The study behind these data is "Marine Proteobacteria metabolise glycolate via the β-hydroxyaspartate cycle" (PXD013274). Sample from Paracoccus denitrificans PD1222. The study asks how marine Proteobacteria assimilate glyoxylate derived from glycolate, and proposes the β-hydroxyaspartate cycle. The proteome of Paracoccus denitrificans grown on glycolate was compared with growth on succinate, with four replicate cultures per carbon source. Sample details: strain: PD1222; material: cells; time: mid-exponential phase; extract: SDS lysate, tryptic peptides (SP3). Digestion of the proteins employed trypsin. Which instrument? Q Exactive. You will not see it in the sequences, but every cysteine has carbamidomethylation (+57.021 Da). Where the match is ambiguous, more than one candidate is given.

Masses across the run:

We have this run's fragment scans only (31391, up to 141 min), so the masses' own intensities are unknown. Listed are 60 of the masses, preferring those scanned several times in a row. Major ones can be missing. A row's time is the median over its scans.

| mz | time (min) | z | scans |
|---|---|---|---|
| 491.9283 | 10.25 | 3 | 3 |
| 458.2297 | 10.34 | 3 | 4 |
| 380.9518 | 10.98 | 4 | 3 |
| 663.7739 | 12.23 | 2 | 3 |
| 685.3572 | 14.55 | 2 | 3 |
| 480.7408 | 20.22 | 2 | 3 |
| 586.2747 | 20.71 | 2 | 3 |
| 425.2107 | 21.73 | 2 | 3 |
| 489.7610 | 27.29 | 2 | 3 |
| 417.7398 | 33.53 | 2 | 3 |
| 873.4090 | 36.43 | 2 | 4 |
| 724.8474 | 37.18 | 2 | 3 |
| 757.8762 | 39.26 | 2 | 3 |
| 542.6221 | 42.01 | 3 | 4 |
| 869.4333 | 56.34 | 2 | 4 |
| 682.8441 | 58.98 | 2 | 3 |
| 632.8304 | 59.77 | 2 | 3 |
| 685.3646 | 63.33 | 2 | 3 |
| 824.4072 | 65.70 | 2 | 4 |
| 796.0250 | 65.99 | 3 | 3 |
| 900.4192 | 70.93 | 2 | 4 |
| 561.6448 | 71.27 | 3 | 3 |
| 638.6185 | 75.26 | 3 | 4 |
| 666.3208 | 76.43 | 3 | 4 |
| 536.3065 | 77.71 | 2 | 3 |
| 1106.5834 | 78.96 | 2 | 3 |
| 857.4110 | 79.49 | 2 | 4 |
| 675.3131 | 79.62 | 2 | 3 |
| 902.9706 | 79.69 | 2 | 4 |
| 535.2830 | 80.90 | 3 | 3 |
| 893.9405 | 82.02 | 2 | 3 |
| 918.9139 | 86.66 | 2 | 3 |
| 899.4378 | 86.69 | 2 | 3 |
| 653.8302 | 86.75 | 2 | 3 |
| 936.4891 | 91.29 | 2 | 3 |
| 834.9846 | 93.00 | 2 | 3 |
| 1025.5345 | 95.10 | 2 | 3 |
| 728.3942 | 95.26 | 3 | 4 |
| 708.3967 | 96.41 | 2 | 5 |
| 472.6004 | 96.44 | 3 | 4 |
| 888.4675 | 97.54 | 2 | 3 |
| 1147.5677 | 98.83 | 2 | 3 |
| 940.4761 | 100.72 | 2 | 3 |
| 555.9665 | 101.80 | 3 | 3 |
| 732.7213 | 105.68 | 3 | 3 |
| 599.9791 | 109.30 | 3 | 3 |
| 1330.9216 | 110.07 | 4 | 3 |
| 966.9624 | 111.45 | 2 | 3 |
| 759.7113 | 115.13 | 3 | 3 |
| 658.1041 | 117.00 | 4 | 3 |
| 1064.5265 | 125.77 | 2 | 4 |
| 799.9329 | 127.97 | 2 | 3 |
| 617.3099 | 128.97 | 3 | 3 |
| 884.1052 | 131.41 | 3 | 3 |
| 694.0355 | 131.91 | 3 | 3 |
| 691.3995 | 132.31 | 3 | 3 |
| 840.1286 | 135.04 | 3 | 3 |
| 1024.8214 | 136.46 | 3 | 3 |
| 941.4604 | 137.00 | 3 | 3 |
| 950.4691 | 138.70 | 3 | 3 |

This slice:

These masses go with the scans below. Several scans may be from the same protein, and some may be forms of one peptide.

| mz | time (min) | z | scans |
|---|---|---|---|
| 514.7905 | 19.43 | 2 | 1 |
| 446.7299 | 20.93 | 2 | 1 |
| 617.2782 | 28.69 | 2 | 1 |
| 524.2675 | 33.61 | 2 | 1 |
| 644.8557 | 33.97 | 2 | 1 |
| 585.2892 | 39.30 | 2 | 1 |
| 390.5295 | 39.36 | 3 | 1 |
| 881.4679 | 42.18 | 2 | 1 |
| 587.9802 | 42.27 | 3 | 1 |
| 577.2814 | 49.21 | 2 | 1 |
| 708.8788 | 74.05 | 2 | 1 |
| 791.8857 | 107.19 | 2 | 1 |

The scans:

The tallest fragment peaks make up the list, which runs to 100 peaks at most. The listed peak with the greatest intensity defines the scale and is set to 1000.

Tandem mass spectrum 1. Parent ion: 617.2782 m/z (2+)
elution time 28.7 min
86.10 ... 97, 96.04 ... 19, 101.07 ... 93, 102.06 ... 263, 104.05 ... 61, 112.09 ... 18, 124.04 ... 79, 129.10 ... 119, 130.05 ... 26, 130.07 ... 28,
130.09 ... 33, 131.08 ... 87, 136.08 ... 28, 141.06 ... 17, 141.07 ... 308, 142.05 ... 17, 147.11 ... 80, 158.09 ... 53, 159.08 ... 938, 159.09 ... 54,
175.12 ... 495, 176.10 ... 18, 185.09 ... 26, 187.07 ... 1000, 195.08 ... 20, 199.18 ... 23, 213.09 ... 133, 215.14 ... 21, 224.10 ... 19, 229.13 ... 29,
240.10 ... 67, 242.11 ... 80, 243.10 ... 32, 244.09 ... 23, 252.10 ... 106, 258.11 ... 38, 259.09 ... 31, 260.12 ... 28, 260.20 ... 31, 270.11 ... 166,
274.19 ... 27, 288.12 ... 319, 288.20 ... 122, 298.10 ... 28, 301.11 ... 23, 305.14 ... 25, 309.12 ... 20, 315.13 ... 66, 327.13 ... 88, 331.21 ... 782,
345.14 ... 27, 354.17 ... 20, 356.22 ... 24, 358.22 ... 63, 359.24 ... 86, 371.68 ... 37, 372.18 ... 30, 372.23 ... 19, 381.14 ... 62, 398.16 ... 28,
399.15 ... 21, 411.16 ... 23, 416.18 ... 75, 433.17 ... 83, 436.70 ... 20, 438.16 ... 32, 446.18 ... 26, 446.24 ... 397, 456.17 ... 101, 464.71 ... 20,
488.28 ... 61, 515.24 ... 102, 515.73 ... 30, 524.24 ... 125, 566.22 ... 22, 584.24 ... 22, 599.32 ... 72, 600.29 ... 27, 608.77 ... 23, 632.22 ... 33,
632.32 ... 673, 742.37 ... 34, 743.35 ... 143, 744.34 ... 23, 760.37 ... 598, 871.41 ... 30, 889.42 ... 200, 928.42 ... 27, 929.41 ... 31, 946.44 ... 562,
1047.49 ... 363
Ion assignments: y(1) = 175.12, y(2) = 274.19, y(3) = 331.21, y(4) = 446.24, y(5) = 632.32, y(6) = 760.37, y(7) = 889.42, y(8) = 946.44, y(9) = 1047.49, y(9) 2+ = 524.24, b(2) = 187.07, b(3) = 288.12, b(4) = 345.14, y(1)-NH3 = 158.09, y(6)-H2O = 742.37, y(6)-NH3 = 743.35, y(6)-H2O 2+ = 371.68, y(6)-NH3 2+ = 372.18, y(7)-H2O = 871.41, y(7)-NH3 2+ = 436.70, y(8)-H2O = 928.42, y(8)-NH3 = 929.41, y(8)-H2O 2+ = 464.71, y(9)-H2O 2+ = 515.24, y(9)-NH3 2+ = 515.73, b(3)-H2O = 270.11, b(4)-H2O = 327.13, b(5)-H2O = 456.17, b(6)-H2O = 584.24, a(2) = 159.08, a(3) = 260.12, internal EQ-H2O = 240.10, internal EQ = 258.11, internal GEQ = 315.13, internal TGEQ = 416.18, imm(Q) = 101.07, imm(E) = 102.06, imm(R-NH3) = 112.09, imm(W) = 159.09
Peptide call: GETGEQWDGVR - 99%

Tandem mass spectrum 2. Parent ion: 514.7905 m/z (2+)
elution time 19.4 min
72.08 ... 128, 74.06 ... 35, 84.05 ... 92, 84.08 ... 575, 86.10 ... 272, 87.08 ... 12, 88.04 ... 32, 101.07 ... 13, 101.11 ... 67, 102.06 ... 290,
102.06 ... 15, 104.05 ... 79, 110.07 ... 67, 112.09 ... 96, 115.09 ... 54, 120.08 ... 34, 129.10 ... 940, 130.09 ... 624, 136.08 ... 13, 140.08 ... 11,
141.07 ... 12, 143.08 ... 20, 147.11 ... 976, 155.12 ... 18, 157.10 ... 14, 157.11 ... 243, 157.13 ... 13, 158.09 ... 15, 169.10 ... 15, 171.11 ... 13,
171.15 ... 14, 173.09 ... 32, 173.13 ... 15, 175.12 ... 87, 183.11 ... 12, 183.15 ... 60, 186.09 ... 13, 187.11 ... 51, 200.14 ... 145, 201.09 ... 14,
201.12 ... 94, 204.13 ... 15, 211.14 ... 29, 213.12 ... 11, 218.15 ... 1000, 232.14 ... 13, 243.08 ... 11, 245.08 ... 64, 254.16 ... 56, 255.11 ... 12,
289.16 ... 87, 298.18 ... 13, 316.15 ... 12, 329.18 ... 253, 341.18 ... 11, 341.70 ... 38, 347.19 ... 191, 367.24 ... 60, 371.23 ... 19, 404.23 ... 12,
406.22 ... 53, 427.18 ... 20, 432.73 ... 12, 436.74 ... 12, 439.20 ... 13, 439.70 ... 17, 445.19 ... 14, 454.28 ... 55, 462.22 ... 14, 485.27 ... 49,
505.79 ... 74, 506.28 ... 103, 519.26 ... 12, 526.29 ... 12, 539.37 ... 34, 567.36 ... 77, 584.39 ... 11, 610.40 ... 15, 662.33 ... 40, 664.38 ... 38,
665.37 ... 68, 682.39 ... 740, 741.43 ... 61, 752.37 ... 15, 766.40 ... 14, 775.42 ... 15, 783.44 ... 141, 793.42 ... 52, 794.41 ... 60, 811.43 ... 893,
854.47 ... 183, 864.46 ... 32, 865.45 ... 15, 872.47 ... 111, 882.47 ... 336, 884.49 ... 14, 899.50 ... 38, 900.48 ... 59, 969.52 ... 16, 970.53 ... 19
Ion assignments: y(1) = 147.11, y(2) = 218.15, y(3) = 347.19, y(4) = 462.22, y(6) = 662.33, y(7) = 775.42, y(8) = 872.47, y(8) 2+ = 436.74, b(2) = 254.16, b(3) = 367.24, b(4) = 454.28, b(5) = 567.36, b(6) = 682.39, b(6) 2+ = 341.70, b(7) = 811.43, b(7) 2+ = 406.22, b(8) = 882.47, y(1)-H2O = 129.10, y(1)-NH3 = 130.09, y(2)-H2O = 200.14, y(2)-NH3 = 201.12, y(3)-H2O = 329.18, y(4)-NH3 = 445.19, b(6)-H2O = 664.38, b(6)-NH3 = 665.37, b(7)-H2O = 793.42, b(7)-NH3 = 794.41, b(8)-H2O = 864.46, b(8)-NH3 = 865.45, b(8)-H2O 2+ = 432.73, a(5) = 539.37, a(7) = 783.44, a(8) = 854.47, prec-H2O 2+ = 505.79, prec-NH3 2+ = 506.28, internal EA-CO = 173.09, internal PI-CO = 183.15, internal EA = 201.09, internal PI = 211.14, internal DE = 245.08, internal PIS = 298.18, internal SLD = 316.15, internal PISLD = 526.29, imm(E-H2O) = 84.05, imm(K-NH3) = 84.08, imm(L/I) = 86.10, imm(D) = 88.04, imm(K) = 101.11, imm(E) = 102.06, imm(R-NH3) = 112.09
Peptide call: RPISLDEAK - 99%

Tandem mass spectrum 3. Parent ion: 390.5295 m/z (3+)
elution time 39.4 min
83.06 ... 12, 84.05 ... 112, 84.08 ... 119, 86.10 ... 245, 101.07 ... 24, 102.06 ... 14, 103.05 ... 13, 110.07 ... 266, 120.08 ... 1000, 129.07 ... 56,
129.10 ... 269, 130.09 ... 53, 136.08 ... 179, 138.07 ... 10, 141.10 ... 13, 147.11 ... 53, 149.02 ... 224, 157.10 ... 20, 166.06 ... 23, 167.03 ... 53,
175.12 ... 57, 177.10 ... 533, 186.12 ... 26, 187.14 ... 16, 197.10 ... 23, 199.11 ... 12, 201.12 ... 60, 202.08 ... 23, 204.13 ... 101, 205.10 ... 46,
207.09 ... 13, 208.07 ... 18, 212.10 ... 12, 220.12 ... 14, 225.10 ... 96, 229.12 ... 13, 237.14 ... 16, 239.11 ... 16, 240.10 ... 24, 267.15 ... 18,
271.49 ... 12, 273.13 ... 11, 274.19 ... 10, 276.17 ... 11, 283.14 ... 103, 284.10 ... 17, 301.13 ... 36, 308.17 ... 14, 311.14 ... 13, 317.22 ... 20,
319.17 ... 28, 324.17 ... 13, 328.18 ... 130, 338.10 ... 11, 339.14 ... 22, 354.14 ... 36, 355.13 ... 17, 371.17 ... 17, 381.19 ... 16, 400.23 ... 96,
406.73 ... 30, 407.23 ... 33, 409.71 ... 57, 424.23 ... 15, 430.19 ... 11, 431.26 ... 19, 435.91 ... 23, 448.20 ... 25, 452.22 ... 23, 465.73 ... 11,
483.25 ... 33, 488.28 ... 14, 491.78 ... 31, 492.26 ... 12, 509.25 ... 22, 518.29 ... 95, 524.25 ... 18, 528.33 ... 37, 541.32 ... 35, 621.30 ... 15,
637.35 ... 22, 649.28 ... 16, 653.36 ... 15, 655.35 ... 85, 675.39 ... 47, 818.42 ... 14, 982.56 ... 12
Ion assignments: y(1) = 147.11, y(2) = 204.13, y(3) = 317.22, y(4) = 431.26, y(5) = 518.29, y(6) = 655.35, y(6) 2+ = 328.18, y(7) = 818.42, y(7) 2+ = 409.71, y(8) 2+ = 483.25, b(2) = 205.10, y(1)-H2O = 129.10, y(1)-NH3 = 130.09, y(2)-H2O = 186.12, y(6)-H2O = 637.35, y(6)-H2O 2+ = 319.17, a(2) = 177.10, a(3) = 324.17, internal HS-CO = 197.10, internal SN = 202.08, internal HS-H2O = 207.09, internal HS = 225.10, internal YH-CO = 273.13, internal FY-CO = 283.14, internal YH = 301.13, internal FY = 311.14, internal HSN = 339.14, internal FYH = 448.20, internal HSNI = 452.22, imm(K-NH3) = 84.08, imm(L/I) = 86.10, imm(H) = 110.07, imm(F) = 120.08, imm(Y) = 136.08
Peptide call: GFFYHSNIGK - 99%
Likely interfering peptide: QQDIGVSHVGLHFKPQR, 5+, precursor 390.01. Ions: y(1) = 175.12, y(3) = 400.23, y(4) = 528.33, y(5) = 675.39, y(8) = 982.56

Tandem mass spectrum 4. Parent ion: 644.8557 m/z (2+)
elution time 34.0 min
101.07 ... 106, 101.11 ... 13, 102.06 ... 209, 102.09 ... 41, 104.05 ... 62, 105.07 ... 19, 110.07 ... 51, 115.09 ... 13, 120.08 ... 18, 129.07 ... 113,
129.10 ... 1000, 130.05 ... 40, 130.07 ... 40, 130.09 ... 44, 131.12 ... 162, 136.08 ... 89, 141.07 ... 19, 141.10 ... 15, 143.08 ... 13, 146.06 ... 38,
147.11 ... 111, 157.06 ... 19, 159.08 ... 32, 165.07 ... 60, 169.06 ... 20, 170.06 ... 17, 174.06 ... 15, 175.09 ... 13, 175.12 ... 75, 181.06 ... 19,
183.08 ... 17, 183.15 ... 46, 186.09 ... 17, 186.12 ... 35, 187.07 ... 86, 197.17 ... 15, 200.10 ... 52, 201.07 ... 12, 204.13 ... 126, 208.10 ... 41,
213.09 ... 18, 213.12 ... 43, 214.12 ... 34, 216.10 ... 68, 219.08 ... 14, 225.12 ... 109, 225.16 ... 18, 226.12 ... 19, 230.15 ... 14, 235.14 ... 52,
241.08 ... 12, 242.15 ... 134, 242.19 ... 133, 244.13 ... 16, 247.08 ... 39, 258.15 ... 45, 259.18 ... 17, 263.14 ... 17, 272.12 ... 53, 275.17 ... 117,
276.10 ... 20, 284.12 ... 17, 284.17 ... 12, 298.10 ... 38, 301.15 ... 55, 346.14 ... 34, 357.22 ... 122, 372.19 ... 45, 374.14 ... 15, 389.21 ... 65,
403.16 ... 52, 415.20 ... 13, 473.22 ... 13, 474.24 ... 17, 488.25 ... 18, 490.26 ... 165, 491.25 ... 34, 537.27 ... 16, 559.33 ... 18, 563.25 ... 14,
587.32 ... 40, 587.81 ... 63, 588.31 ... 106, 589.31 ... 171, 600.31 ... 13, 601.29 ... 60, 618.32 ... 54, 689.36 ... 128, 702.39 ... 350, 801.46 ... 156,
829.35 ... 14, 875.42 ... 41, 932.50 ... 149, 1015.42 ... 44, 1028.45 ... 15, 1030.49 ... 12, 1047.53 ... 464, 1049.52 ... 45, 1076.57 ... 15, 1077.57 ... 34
Ion assignments: y(1) = 175.12, y(5) = 589.31, y(6) = 702.39, y(7) = 801.46, y(8) = 932.50, y(9) = 1047.53, y(10) 2+ = 588.31, b(2) = 242.19, b(3) = 357.22, b(4) = 488.25, b(5) = 587.32, y(9)-NH3 = 1030.49, b(2)-NH3 = 225.16, a(5) = 559.33, internal DMV = 346.14, internal VNNS = 415.20, internal KDMV = 474.24, imm(K) = 101.11, imm(M) = 104.05
Peptide call: LKDMVLVNNSR - 99%

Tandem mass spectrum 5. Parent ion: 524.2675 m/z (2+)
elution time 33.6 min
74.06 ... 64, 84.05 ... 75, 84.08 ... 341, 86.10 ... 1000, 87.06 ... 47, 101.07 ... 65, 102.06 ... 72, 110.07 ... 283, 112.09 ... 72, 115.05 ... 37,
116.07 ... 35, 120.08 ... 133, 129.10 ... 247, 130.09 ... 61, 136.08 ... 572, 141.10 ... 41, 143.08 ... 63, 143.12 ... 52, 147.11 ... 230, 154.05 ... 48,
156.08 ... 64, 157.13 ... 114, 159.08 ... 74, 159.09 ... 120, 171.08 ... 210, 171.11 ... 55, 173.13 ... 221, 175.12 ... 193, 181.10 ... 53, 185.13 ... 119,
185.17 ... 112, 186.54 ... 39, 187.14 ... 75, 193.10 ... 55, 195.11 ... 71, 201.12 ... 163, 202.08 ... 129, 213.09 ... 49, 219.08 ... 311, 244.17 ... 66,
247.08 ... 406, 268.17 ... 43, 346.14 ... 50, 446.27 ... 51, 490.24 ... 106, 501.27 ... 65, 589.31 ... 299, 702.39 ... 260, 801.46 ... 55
Compared with scan 4, this peptide measures about 241.18 Da lighter. Shared peaks include that scan's y(1), y(5), y(6) and y(7). Moved by the same mass: that scan's b(4) to 247.08 (b(2) here), b(5) to 346.14 (b(3) here).
Ion assignments: y(1) = 175.12, y(4) = 490.24, y(5) = 589.31, y(6) = 702.39, y(7) = 801.46, b(2) = 247.08, b(3) = 346.14, a(2) = 219.08, imm(L/I) = 86.10, imm(N) = 87.06, imm(R-NH3) = 112.09
Peptide call: DMVLVNNSR - 99%

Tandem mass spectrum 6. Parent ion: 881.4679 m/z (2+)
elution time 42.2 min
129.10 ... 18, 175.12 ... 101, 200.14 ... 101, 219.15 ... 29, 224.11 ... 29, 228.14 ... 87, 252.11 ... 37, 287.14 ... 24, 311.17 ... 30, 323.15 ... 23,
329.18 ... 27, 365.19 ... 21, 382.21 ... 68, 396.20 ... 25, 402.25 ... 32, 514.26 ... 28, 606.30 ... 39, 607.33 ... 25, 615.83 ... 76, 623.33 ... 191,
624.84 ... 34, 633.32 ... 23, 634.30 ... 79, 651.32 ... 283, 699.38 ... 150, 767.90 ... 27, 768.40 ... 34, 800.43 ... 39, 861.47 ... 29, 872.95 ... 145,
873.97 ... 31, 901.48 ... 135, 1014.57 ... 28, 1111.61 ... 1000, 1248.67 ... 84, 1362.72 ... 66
Ion assignments: y(1) = 175.12, y(3) = 402.25, y(6) = 699.38, y(7) = 800.43, y(8) = 901.48, y(9) = 1014.57, y(10) = 1111.61, y(11) = 1248.67, y(11) 2+ = 624.84, y(12) = 1362.72, y(14) 2+ = 767.90, b(2) = 228.14, b(3) = 329.18, b(5) = 514.26, b(6) = 651.32, b(8) = 861.47, y(11)-H2O 2+ = 615.83, b(3)-H2O = 311.17, b(4)-H2O = 382.21, b(6)-H2O = 633.32, b(6)-NH3 = 634.30, a(2) = 200.14, a(6) = 623.33, prec-NH3 2+ = 872.95, internal NH-CO = 224.11, internal NH = 252.11, internal TAN = 287.14, internal ANH = 323.15, y(14) 2+ isotope = 768.40
Peptide call: NLTANHPITTPAELNR - 99%

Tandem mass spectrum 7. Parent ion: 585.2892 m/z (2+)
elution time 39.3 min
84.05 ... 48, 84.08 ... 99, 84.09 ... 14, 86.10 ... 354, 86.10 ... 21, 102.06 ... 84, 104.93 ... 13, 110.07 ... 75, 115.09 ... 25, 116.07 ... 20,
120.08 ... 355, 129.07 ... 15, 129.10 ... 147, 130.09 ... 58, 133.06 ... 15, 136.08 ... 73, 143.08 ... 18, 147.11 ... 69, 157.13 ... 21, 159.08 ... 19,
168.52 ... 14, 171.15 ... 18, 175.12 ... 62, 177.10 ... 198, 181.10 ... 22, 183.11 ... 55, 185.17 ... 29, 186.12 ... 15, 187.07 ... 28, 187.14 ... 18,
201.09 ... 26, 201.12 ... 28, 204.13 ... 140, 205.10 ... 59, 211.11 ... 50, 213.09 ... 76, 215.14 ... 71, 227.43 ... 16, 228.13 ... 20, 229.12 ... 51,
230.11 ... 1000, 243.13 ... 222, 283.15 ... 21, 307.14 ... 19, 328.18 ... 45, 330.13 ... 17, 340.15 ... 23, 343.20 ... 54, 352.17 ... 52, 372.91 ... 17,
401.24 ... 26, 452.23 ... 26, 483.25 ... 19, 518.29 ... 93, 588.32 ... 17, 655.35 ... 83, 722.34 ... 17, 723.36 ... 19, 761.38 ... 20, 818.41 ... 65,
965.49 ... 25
Same neutral mass as scan 3, in a different charge state and at about the same time. Recurring here: that scan's b(2), y(1), y(2), y(5), y(6), y(6) 2+, y(7) and y(8) 2+.
Ion assignments: y(1) = 147.11, y(2) = 204.13, y(5) = 518.29, y(6) = 655.35, y(6) 2+ = 328.18, y(7) = 818.41, y(8) = 965.49, y(8) 2+ = 483.25, b(2) = 205.10, b(3) = 352.17, y(1)-H2O = 129.10, y(1)-NH3 = 130.09, y(2)-H2O = 186.12, a(2) = 177.10, internal HSNI = 452.23, imm(K-NH3) = 84.08, imm(L/I) = 86.10, imm(H) = 110.07, imm(F) = 120.08, imm(Y) = 136.08
Peptide call: GFFYHSNIGK - 99%

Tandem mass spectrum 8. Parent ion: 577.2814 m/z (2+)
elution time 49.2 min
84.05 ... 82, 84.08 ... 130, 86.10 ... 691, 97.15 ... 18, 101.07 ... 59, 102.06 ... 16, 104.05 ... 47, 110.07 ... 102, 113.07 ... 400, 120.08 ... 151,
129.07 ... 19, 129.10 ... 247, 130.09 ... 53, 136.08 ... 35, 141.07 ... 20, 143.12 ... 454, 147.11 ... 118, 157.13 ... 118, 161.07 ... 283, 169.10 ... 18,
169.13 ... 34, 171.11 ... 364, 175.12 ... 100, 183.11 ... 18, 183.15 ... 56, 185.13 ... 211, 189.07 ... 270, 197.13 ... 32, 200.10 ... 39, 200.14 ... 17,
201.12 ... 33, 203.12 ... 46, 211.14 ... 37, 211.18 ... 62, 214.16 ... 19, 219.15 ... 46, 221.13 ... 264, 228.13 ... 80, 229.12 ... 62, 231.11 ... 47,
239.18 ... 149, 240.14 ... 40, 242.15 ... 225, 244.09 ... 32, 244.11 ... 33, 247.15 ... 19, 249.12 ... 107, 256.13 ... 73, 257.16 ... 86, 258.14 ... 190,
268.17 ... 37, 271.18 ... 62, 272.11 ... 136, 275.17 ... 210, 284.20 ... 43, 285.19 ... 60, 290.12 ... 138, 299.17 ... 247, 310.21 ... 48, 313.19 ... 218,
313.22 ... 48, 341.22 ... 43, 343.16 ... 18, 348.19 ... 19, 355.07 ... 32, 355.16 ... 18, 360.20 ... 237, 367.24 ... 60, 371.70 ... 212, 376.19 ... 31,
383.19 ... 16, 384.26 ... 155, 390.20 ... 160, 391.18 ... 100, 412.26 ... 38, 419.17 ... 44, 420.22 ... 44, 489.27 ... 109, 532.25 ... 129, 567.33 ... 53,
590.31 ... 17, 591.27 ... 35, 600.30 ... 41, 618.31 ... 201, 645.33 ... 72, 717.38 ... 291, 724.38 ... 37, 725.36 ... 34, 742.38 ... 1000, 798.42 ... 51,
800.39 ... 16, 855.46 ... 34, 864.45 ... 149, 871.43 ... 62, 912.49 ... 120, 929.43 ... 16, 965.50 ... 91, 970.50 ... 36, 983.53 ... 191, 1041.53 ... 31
Ion assignments: y(1) = 147.11, y(2) = 275.17, y(3) = 390.20, y(4) = 489.27, y(5) = 618.31, y(6) = 717.38, y(7) = 864.45, y(8) = 965.50, b(2) = 189.07, b(3) = 290.12, y(1)-H2O = 129.10, y(1)-NH3 = 130.09, y(2)-H2O = 257.16, y(2)-NH3 = 258.14, y(5)-H2O = 600.30, b(3)-H2O = 272.11, b(4)-H2O = 419.17, a(2) = 161.07, internal VDQ = 343.16, internal TFV = 348.19, internal FVE = 376.19, imm(E-H2O) = 84.05, imm(K-NH3) = 84.08, imm(Q) = 101.07, imm(E) = 102.06, imm(M) = 104.05, imm(F) = 120.08
Peptide call: GMTFVEVDQK - 99%
Likely interfering peptide: AVAGLPLGDGQR, 2+, precursor 577.32. Ions: b(2) = 171.11, y(1) = 175.12, b(3) = 242.15, b(4) = 299.17, y(3) = 360.20, b(5) = 412.26, y(5) = 532.25, y(6) = 645.33, y(7) = 742.38, y(9) = 912.49, y(10) = 983.53

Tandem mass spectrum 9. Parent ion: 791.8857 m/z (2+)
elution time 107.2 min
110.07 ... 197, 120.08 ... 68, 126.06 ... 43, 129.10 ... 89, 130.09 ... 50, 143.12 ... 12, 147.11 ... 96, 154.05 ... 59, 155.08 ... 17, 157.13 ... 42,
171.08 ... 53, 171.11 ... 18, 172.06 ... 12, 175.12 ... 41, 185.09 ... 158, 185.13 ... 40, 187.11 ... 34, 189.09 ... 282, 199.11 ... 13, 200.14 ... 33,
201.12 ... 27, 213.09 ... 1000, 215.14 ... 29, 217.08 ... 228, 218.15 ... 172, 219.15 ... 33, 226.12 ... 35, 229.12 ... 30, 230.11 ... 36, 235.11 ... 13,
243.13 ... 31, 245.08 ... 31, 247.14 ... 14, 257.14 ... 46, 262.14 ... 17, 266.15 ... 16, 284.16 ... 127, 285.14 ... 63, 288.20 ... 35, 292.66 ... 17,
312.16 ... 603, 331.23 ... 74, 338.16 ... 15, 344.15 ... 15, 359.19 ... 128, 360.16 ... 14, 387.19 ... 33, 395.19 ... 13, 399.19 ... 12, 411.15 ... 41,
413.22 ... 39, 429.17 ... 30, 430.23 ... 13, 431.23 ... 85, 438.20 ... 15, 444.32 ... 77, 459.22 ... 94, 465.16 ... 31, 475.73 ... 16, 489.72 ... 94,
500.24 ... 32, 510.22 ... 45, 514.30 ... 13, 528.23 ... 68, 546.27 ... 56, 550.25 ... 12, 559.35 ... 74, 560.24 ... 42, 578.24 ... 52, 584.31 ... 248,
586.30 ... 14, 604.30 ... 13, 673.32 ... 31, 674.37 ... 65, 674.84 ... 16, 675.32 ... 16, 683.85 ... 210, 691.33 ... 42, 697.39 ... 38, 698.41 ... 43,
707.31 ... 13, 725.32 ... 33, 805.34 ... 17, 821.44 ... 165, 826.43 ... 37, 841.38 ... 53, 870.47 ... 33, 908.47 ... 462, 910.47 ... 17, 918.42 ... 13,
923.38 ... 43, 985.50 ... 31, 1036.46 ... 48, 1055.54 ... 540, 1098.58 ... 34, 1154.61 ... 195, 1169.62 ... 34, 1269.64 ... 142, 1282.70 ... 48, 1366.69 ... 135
Ion assignments: y(1) = 147.11, y(2) = 218.15, y(3) = 331.23, y(4) = 444.32, y(5) = 559.35, y(6) = 674.37, y(7) = 821.44, y(8) = 908.47, y(9) = 1055.54, y(10) = 1154.61, y(11) = 1269.64, y(12) = 1366.69, y(12) 2+ = 683.85, b(2) = 217.08, b(5) = 528.23, y(1)-H2O = 129.10, y(1)-NH3 = 130.09, y(2)-H2O = 200.14, y(2)-NH3 = 201.12, y(12)-H2O 2+ = 674.84, b(4)-H2O = 411.15, b(5)-H2O = 510.22, a(2) = 189.09, a(5) = 500.24, internal IA-CO = 157.13, internal PD-CO = 185.09, internal IA = 185.13, internal PD = 213.09, internal VF-CO = 219.15, internal DL = 229.12, internal FS = 235.11, internal VF = 247.14, internal PDV = 312.16, internal DDL = 344.15, internal PDVF = 459.22, internal SFDD = 465.16, imm(F) = 120.08
Peptide call: SEPDVFSFDDLIAK - 99%

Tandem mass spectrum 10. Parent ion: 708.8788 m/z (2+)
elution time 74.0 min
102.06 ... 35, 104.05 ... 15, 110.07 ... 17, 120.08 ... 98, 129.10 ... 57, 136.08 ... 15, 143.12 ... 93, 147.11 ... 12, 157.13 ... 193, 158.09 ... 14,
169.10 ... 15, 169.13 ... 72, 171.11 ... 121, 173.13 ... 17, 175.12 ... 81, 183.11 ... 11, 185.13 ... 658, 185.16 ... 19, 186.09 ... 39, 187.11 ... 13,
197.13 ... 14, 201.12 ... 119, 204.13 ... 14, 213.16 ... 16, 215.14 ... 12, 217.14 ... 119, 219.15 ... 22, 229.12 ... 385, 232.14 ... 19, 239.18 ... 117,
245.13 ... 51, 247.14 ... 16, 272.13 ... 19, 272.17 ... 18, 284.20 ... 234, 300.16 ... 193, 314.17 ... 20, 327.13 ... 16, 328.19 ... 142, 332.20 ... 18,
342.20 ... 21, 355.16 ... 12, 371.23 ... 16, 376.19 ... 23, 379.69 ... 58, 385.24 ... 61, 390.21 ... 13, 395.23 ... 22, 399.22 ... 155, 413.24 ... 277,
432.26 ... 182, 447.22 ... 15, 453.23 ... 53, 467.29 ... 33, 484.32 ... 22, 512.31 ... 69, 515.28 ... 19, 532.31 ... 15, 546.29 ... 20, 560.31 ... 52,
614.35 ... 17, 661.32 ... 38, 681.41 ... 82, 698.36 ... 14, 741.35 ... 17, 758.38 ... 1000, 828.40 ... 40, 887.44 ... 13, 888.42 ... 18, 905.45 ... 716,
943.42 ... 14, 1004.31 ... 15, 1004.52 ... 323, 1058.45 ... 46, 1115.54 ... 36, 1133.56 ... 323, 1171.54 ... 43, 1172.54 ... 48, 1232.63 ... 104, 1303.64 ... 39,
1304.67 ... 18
Ion assignments: y(1) = 175.12, y(2) = 232.14, y(4) = 432.26, y(6) = 661.32, y(7) = 758.38, y(7) 2+ = 379.69, y(8) = 905.45, y(8) 2+ = 453.23, y(9) = 1004.52, y(10) = 1133.56, y(11) = 1232.63, b(2) = 185.13, b(3) = 284.20, b(4) = 413.24, b(5) = 512.31, y(1)-NH3 = 158.09, y(7)-NH3 = 741.35, y(8)-H2O = 887.44, y(8)-NH3 = 888.42, y(10)-H2O = 1115.54, b(4)-H2O = 395.23, a(2) = 157.13, a(4) = 385.24, a(5) = 484.32, internal AV-CO = 143.12, internal AV = 171.11, internal SL-CO = 173.13, internal SL-H2O = 183.11, internal SL = 201.12, internal VF-CO = 219.15, internal VE = 229.12, internal VF = 247.14, internal AVE = 300.16, internal PND = 327.13, internal VEV = 328.19, internal EVF = 376.19, internal AVEV = 399.22, imm(E) = 102.06, imm(F) = 120.08
Peptide call: IAVEVFPNDSLGR - 99%

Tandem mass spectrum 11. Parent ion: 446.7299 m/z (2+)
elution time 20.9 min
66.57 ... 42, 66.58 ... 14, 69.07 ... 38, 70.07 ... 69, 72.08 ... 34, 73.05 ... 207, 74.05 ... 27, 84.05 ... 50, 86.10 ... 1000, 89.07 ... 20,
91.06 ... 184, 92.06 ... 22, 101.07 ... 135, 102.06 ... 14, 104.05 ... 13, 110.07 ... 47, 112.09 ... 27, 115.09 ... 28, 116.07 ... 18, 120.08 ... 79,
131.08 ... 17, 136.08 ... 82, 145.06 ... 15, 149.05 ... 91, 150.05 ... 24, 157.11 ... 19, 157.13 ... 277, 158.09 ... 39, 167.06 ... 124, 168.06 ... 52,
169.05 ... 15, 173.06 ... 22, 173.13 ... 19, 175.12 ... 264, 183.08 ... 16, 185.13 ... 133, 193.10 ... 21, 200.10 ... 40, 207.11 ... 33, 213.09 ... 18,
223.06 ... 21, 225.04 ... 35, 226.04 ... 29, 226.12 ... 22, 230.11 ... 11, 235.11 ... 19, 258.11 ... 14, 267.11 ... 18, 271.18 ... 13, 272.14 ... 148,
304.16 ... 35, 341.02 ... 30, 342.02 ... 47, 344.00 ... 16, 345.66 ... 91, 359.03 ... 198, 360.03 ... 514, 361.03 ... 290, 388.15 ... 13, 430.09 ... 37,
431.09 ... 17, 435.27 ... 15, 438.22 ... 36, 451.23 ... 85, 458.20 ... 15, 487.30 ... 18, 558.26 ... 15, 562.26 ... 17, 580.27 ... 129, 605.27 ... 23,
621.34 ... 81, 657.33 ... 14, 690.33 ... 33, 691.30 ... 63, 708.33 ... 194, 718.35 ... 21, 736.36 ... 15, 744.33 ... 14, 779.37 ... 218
Ion assignments: y(1) = 175.12, y(2) = 304.16, y(3) = 451.23, y(4) = 580.27, y(5) = 708.33, y(6) = 779.37, b(2) = 185.13, b(6) = 718.35, y(1)-H2O = 157.11, y(1)-NH3 = 158.09, y(4)-H2O = 562.26, y(5)-NH3 = 691.30, y(5)-H2O 2+ = 345.66, a(2) = 157.13, prec-NH3 2+ = 438.22, internal AQ = 200.10, internal QE-CO = 230.11, internal QE = 258.11, imm(E-H2O) = 84.05, imm(L/I) = 86.10, imm(Q) = 101.07, imm(E) = 102.06, imm(R-NH3) = 112.09, imm(F) = 120.08
Peptide call: IAQEFER - 99%

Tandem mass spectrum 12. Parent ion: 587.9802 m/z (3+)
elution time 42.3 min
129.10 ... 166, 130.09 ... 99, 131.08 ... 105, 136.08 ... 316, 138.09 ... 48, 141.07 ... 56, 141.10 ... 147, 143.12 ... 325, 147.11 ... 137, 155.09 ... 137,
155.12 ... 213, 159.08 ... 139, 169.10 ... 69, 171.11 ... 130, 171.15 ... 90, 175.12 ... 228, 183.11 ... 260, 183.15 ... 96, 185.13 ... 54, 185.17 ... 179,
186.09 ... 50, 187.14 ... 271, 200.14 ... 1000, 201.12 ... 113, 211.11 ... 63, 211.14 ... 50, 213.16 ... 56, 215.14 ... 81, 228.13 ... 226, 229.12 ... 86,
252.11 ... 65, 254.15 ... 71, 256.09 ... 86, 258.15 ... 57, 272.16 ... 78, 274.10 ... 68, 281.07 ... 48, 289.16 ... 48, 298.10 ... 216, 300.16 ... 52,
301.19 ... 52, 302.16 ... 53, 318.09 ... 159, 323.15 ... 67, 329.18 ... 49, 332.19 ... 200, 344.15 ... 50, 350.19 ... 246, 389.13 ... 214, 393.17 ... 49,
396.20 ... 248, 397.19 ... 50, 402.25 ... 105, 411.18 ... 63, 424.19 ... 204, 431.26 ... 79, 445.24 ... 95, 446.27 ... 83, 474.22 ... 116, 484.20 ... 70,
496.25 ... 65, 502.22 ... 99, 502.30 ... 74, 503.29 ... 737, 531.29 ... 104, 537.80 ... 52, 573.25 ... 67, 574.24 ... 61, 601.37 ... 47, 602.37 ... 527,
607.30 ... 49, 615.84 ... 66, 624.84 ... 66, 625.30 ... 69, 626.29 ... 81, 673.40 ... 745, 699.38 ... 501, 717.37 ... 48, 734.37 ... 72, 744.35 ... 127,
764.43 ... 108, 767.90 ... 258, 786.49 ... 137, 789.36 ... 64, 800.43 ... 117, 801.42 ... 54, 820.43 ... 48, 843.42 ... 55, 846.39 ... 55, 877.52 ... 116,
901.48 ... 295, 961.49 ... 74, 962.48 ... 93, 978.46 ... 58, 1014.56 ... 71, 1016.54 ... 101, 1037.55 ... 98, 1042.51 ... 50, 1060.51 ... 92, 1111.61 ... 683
The same neutral mass as scan 6, at another charge and at about the same time. The peaks in common include that scan's y(3), y(6), y(7), y(8), y(9), y(10), y(11) 2+ and y(14) 2+.
Ion assignments: y(1) = 175.12, y(2) = 289.16, y(3) = 402.25, y(4) = 531.29, y(6) = 699.38, y(6) 2+ = 350.19, y(7) = 800.43, y(8) = 901.48, y(9) = 1014.56, y(10) = 1111.61, y(11) 2+ = 624.84, y(14) 2+ = 767.90, b(2) = 228.13, b(3) = 329.18, y(11)-H2O 2+ = 615.84, b(2)-NH3 = 211.11, b(5)-H2O = 496.25, a(2) = 200.14, a(3) = 301.19, internal TTP = 300.16, internal ANH = 323.15, internal TANH = 424.19
Peptide call: NLTANHPITTPAELNR - 99%

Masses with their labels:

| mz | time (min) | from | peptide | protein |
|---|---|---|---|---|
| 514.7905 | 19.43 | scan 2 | RPISLDEAK | EVE domain-containing protein (A1B3J9) |
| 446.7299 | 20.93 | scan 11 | IAQEFER | TRAP dicarboxylate transporter, DctP subunit (A1BC82) |
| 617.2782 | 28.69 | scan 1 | GETGEQWDGVR | EVE domain-containing protein (A1B3J9) |
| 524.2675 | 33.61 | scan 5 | DMVLVNNSR | EVE domain-containing protein (A1B3J9) |
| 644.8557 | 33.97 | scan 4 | LKDMVLVNNSR | EVE domain-containing protein (A1B3J9) |
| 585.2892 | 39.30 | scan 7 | GFFYHSNIGK | EVE domain-containing protein (A1B3J9) |
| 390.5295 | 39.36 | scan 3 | GFFYHSNIGK | EVE domain-containing protein (A1B3J9) |
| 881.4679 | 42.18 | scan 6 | NLTANHPITTPAELNR | TRAP dicarboxylate transporter, DctP subunit (A1BC82) |
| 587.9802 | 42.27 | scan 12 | NLTANHPITTPAELNR | TRAP dicarboxylate transporter, DctP subunit (A1BC82) |
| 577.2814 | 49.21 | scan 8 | GMTFVEVDQK | TRAP dicarboxylate transporter, DctP subunit (A1BC82) |
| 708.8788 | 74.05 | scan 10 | IAVEVFPNDSLGR | TRAP dicarboxylate transporter, DctP subunit (A1BC82) |
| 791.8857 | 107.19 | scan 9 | SEPDVFSFDDLIAK | EVE domain-containing protein (A1B3J9) |

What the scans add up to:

- Scans 1, 2, 3, 4, 5, 7 and 9: 6 peptides of EVE domain-containing protein (Pden_2001, A1B3J9). These scans cover residues 8-32, 49-58, 94-102 and 107-117 of its 141 residues.
- Scans 6, 8, 10, 11 and 12: 4 peptides of TRAP dicarboxylate transporter, DctP subunit (Pden_5066, A1BC82). These scans cover residues 63-75, 153-168, 265-271 and 289-298 of its 326 residues.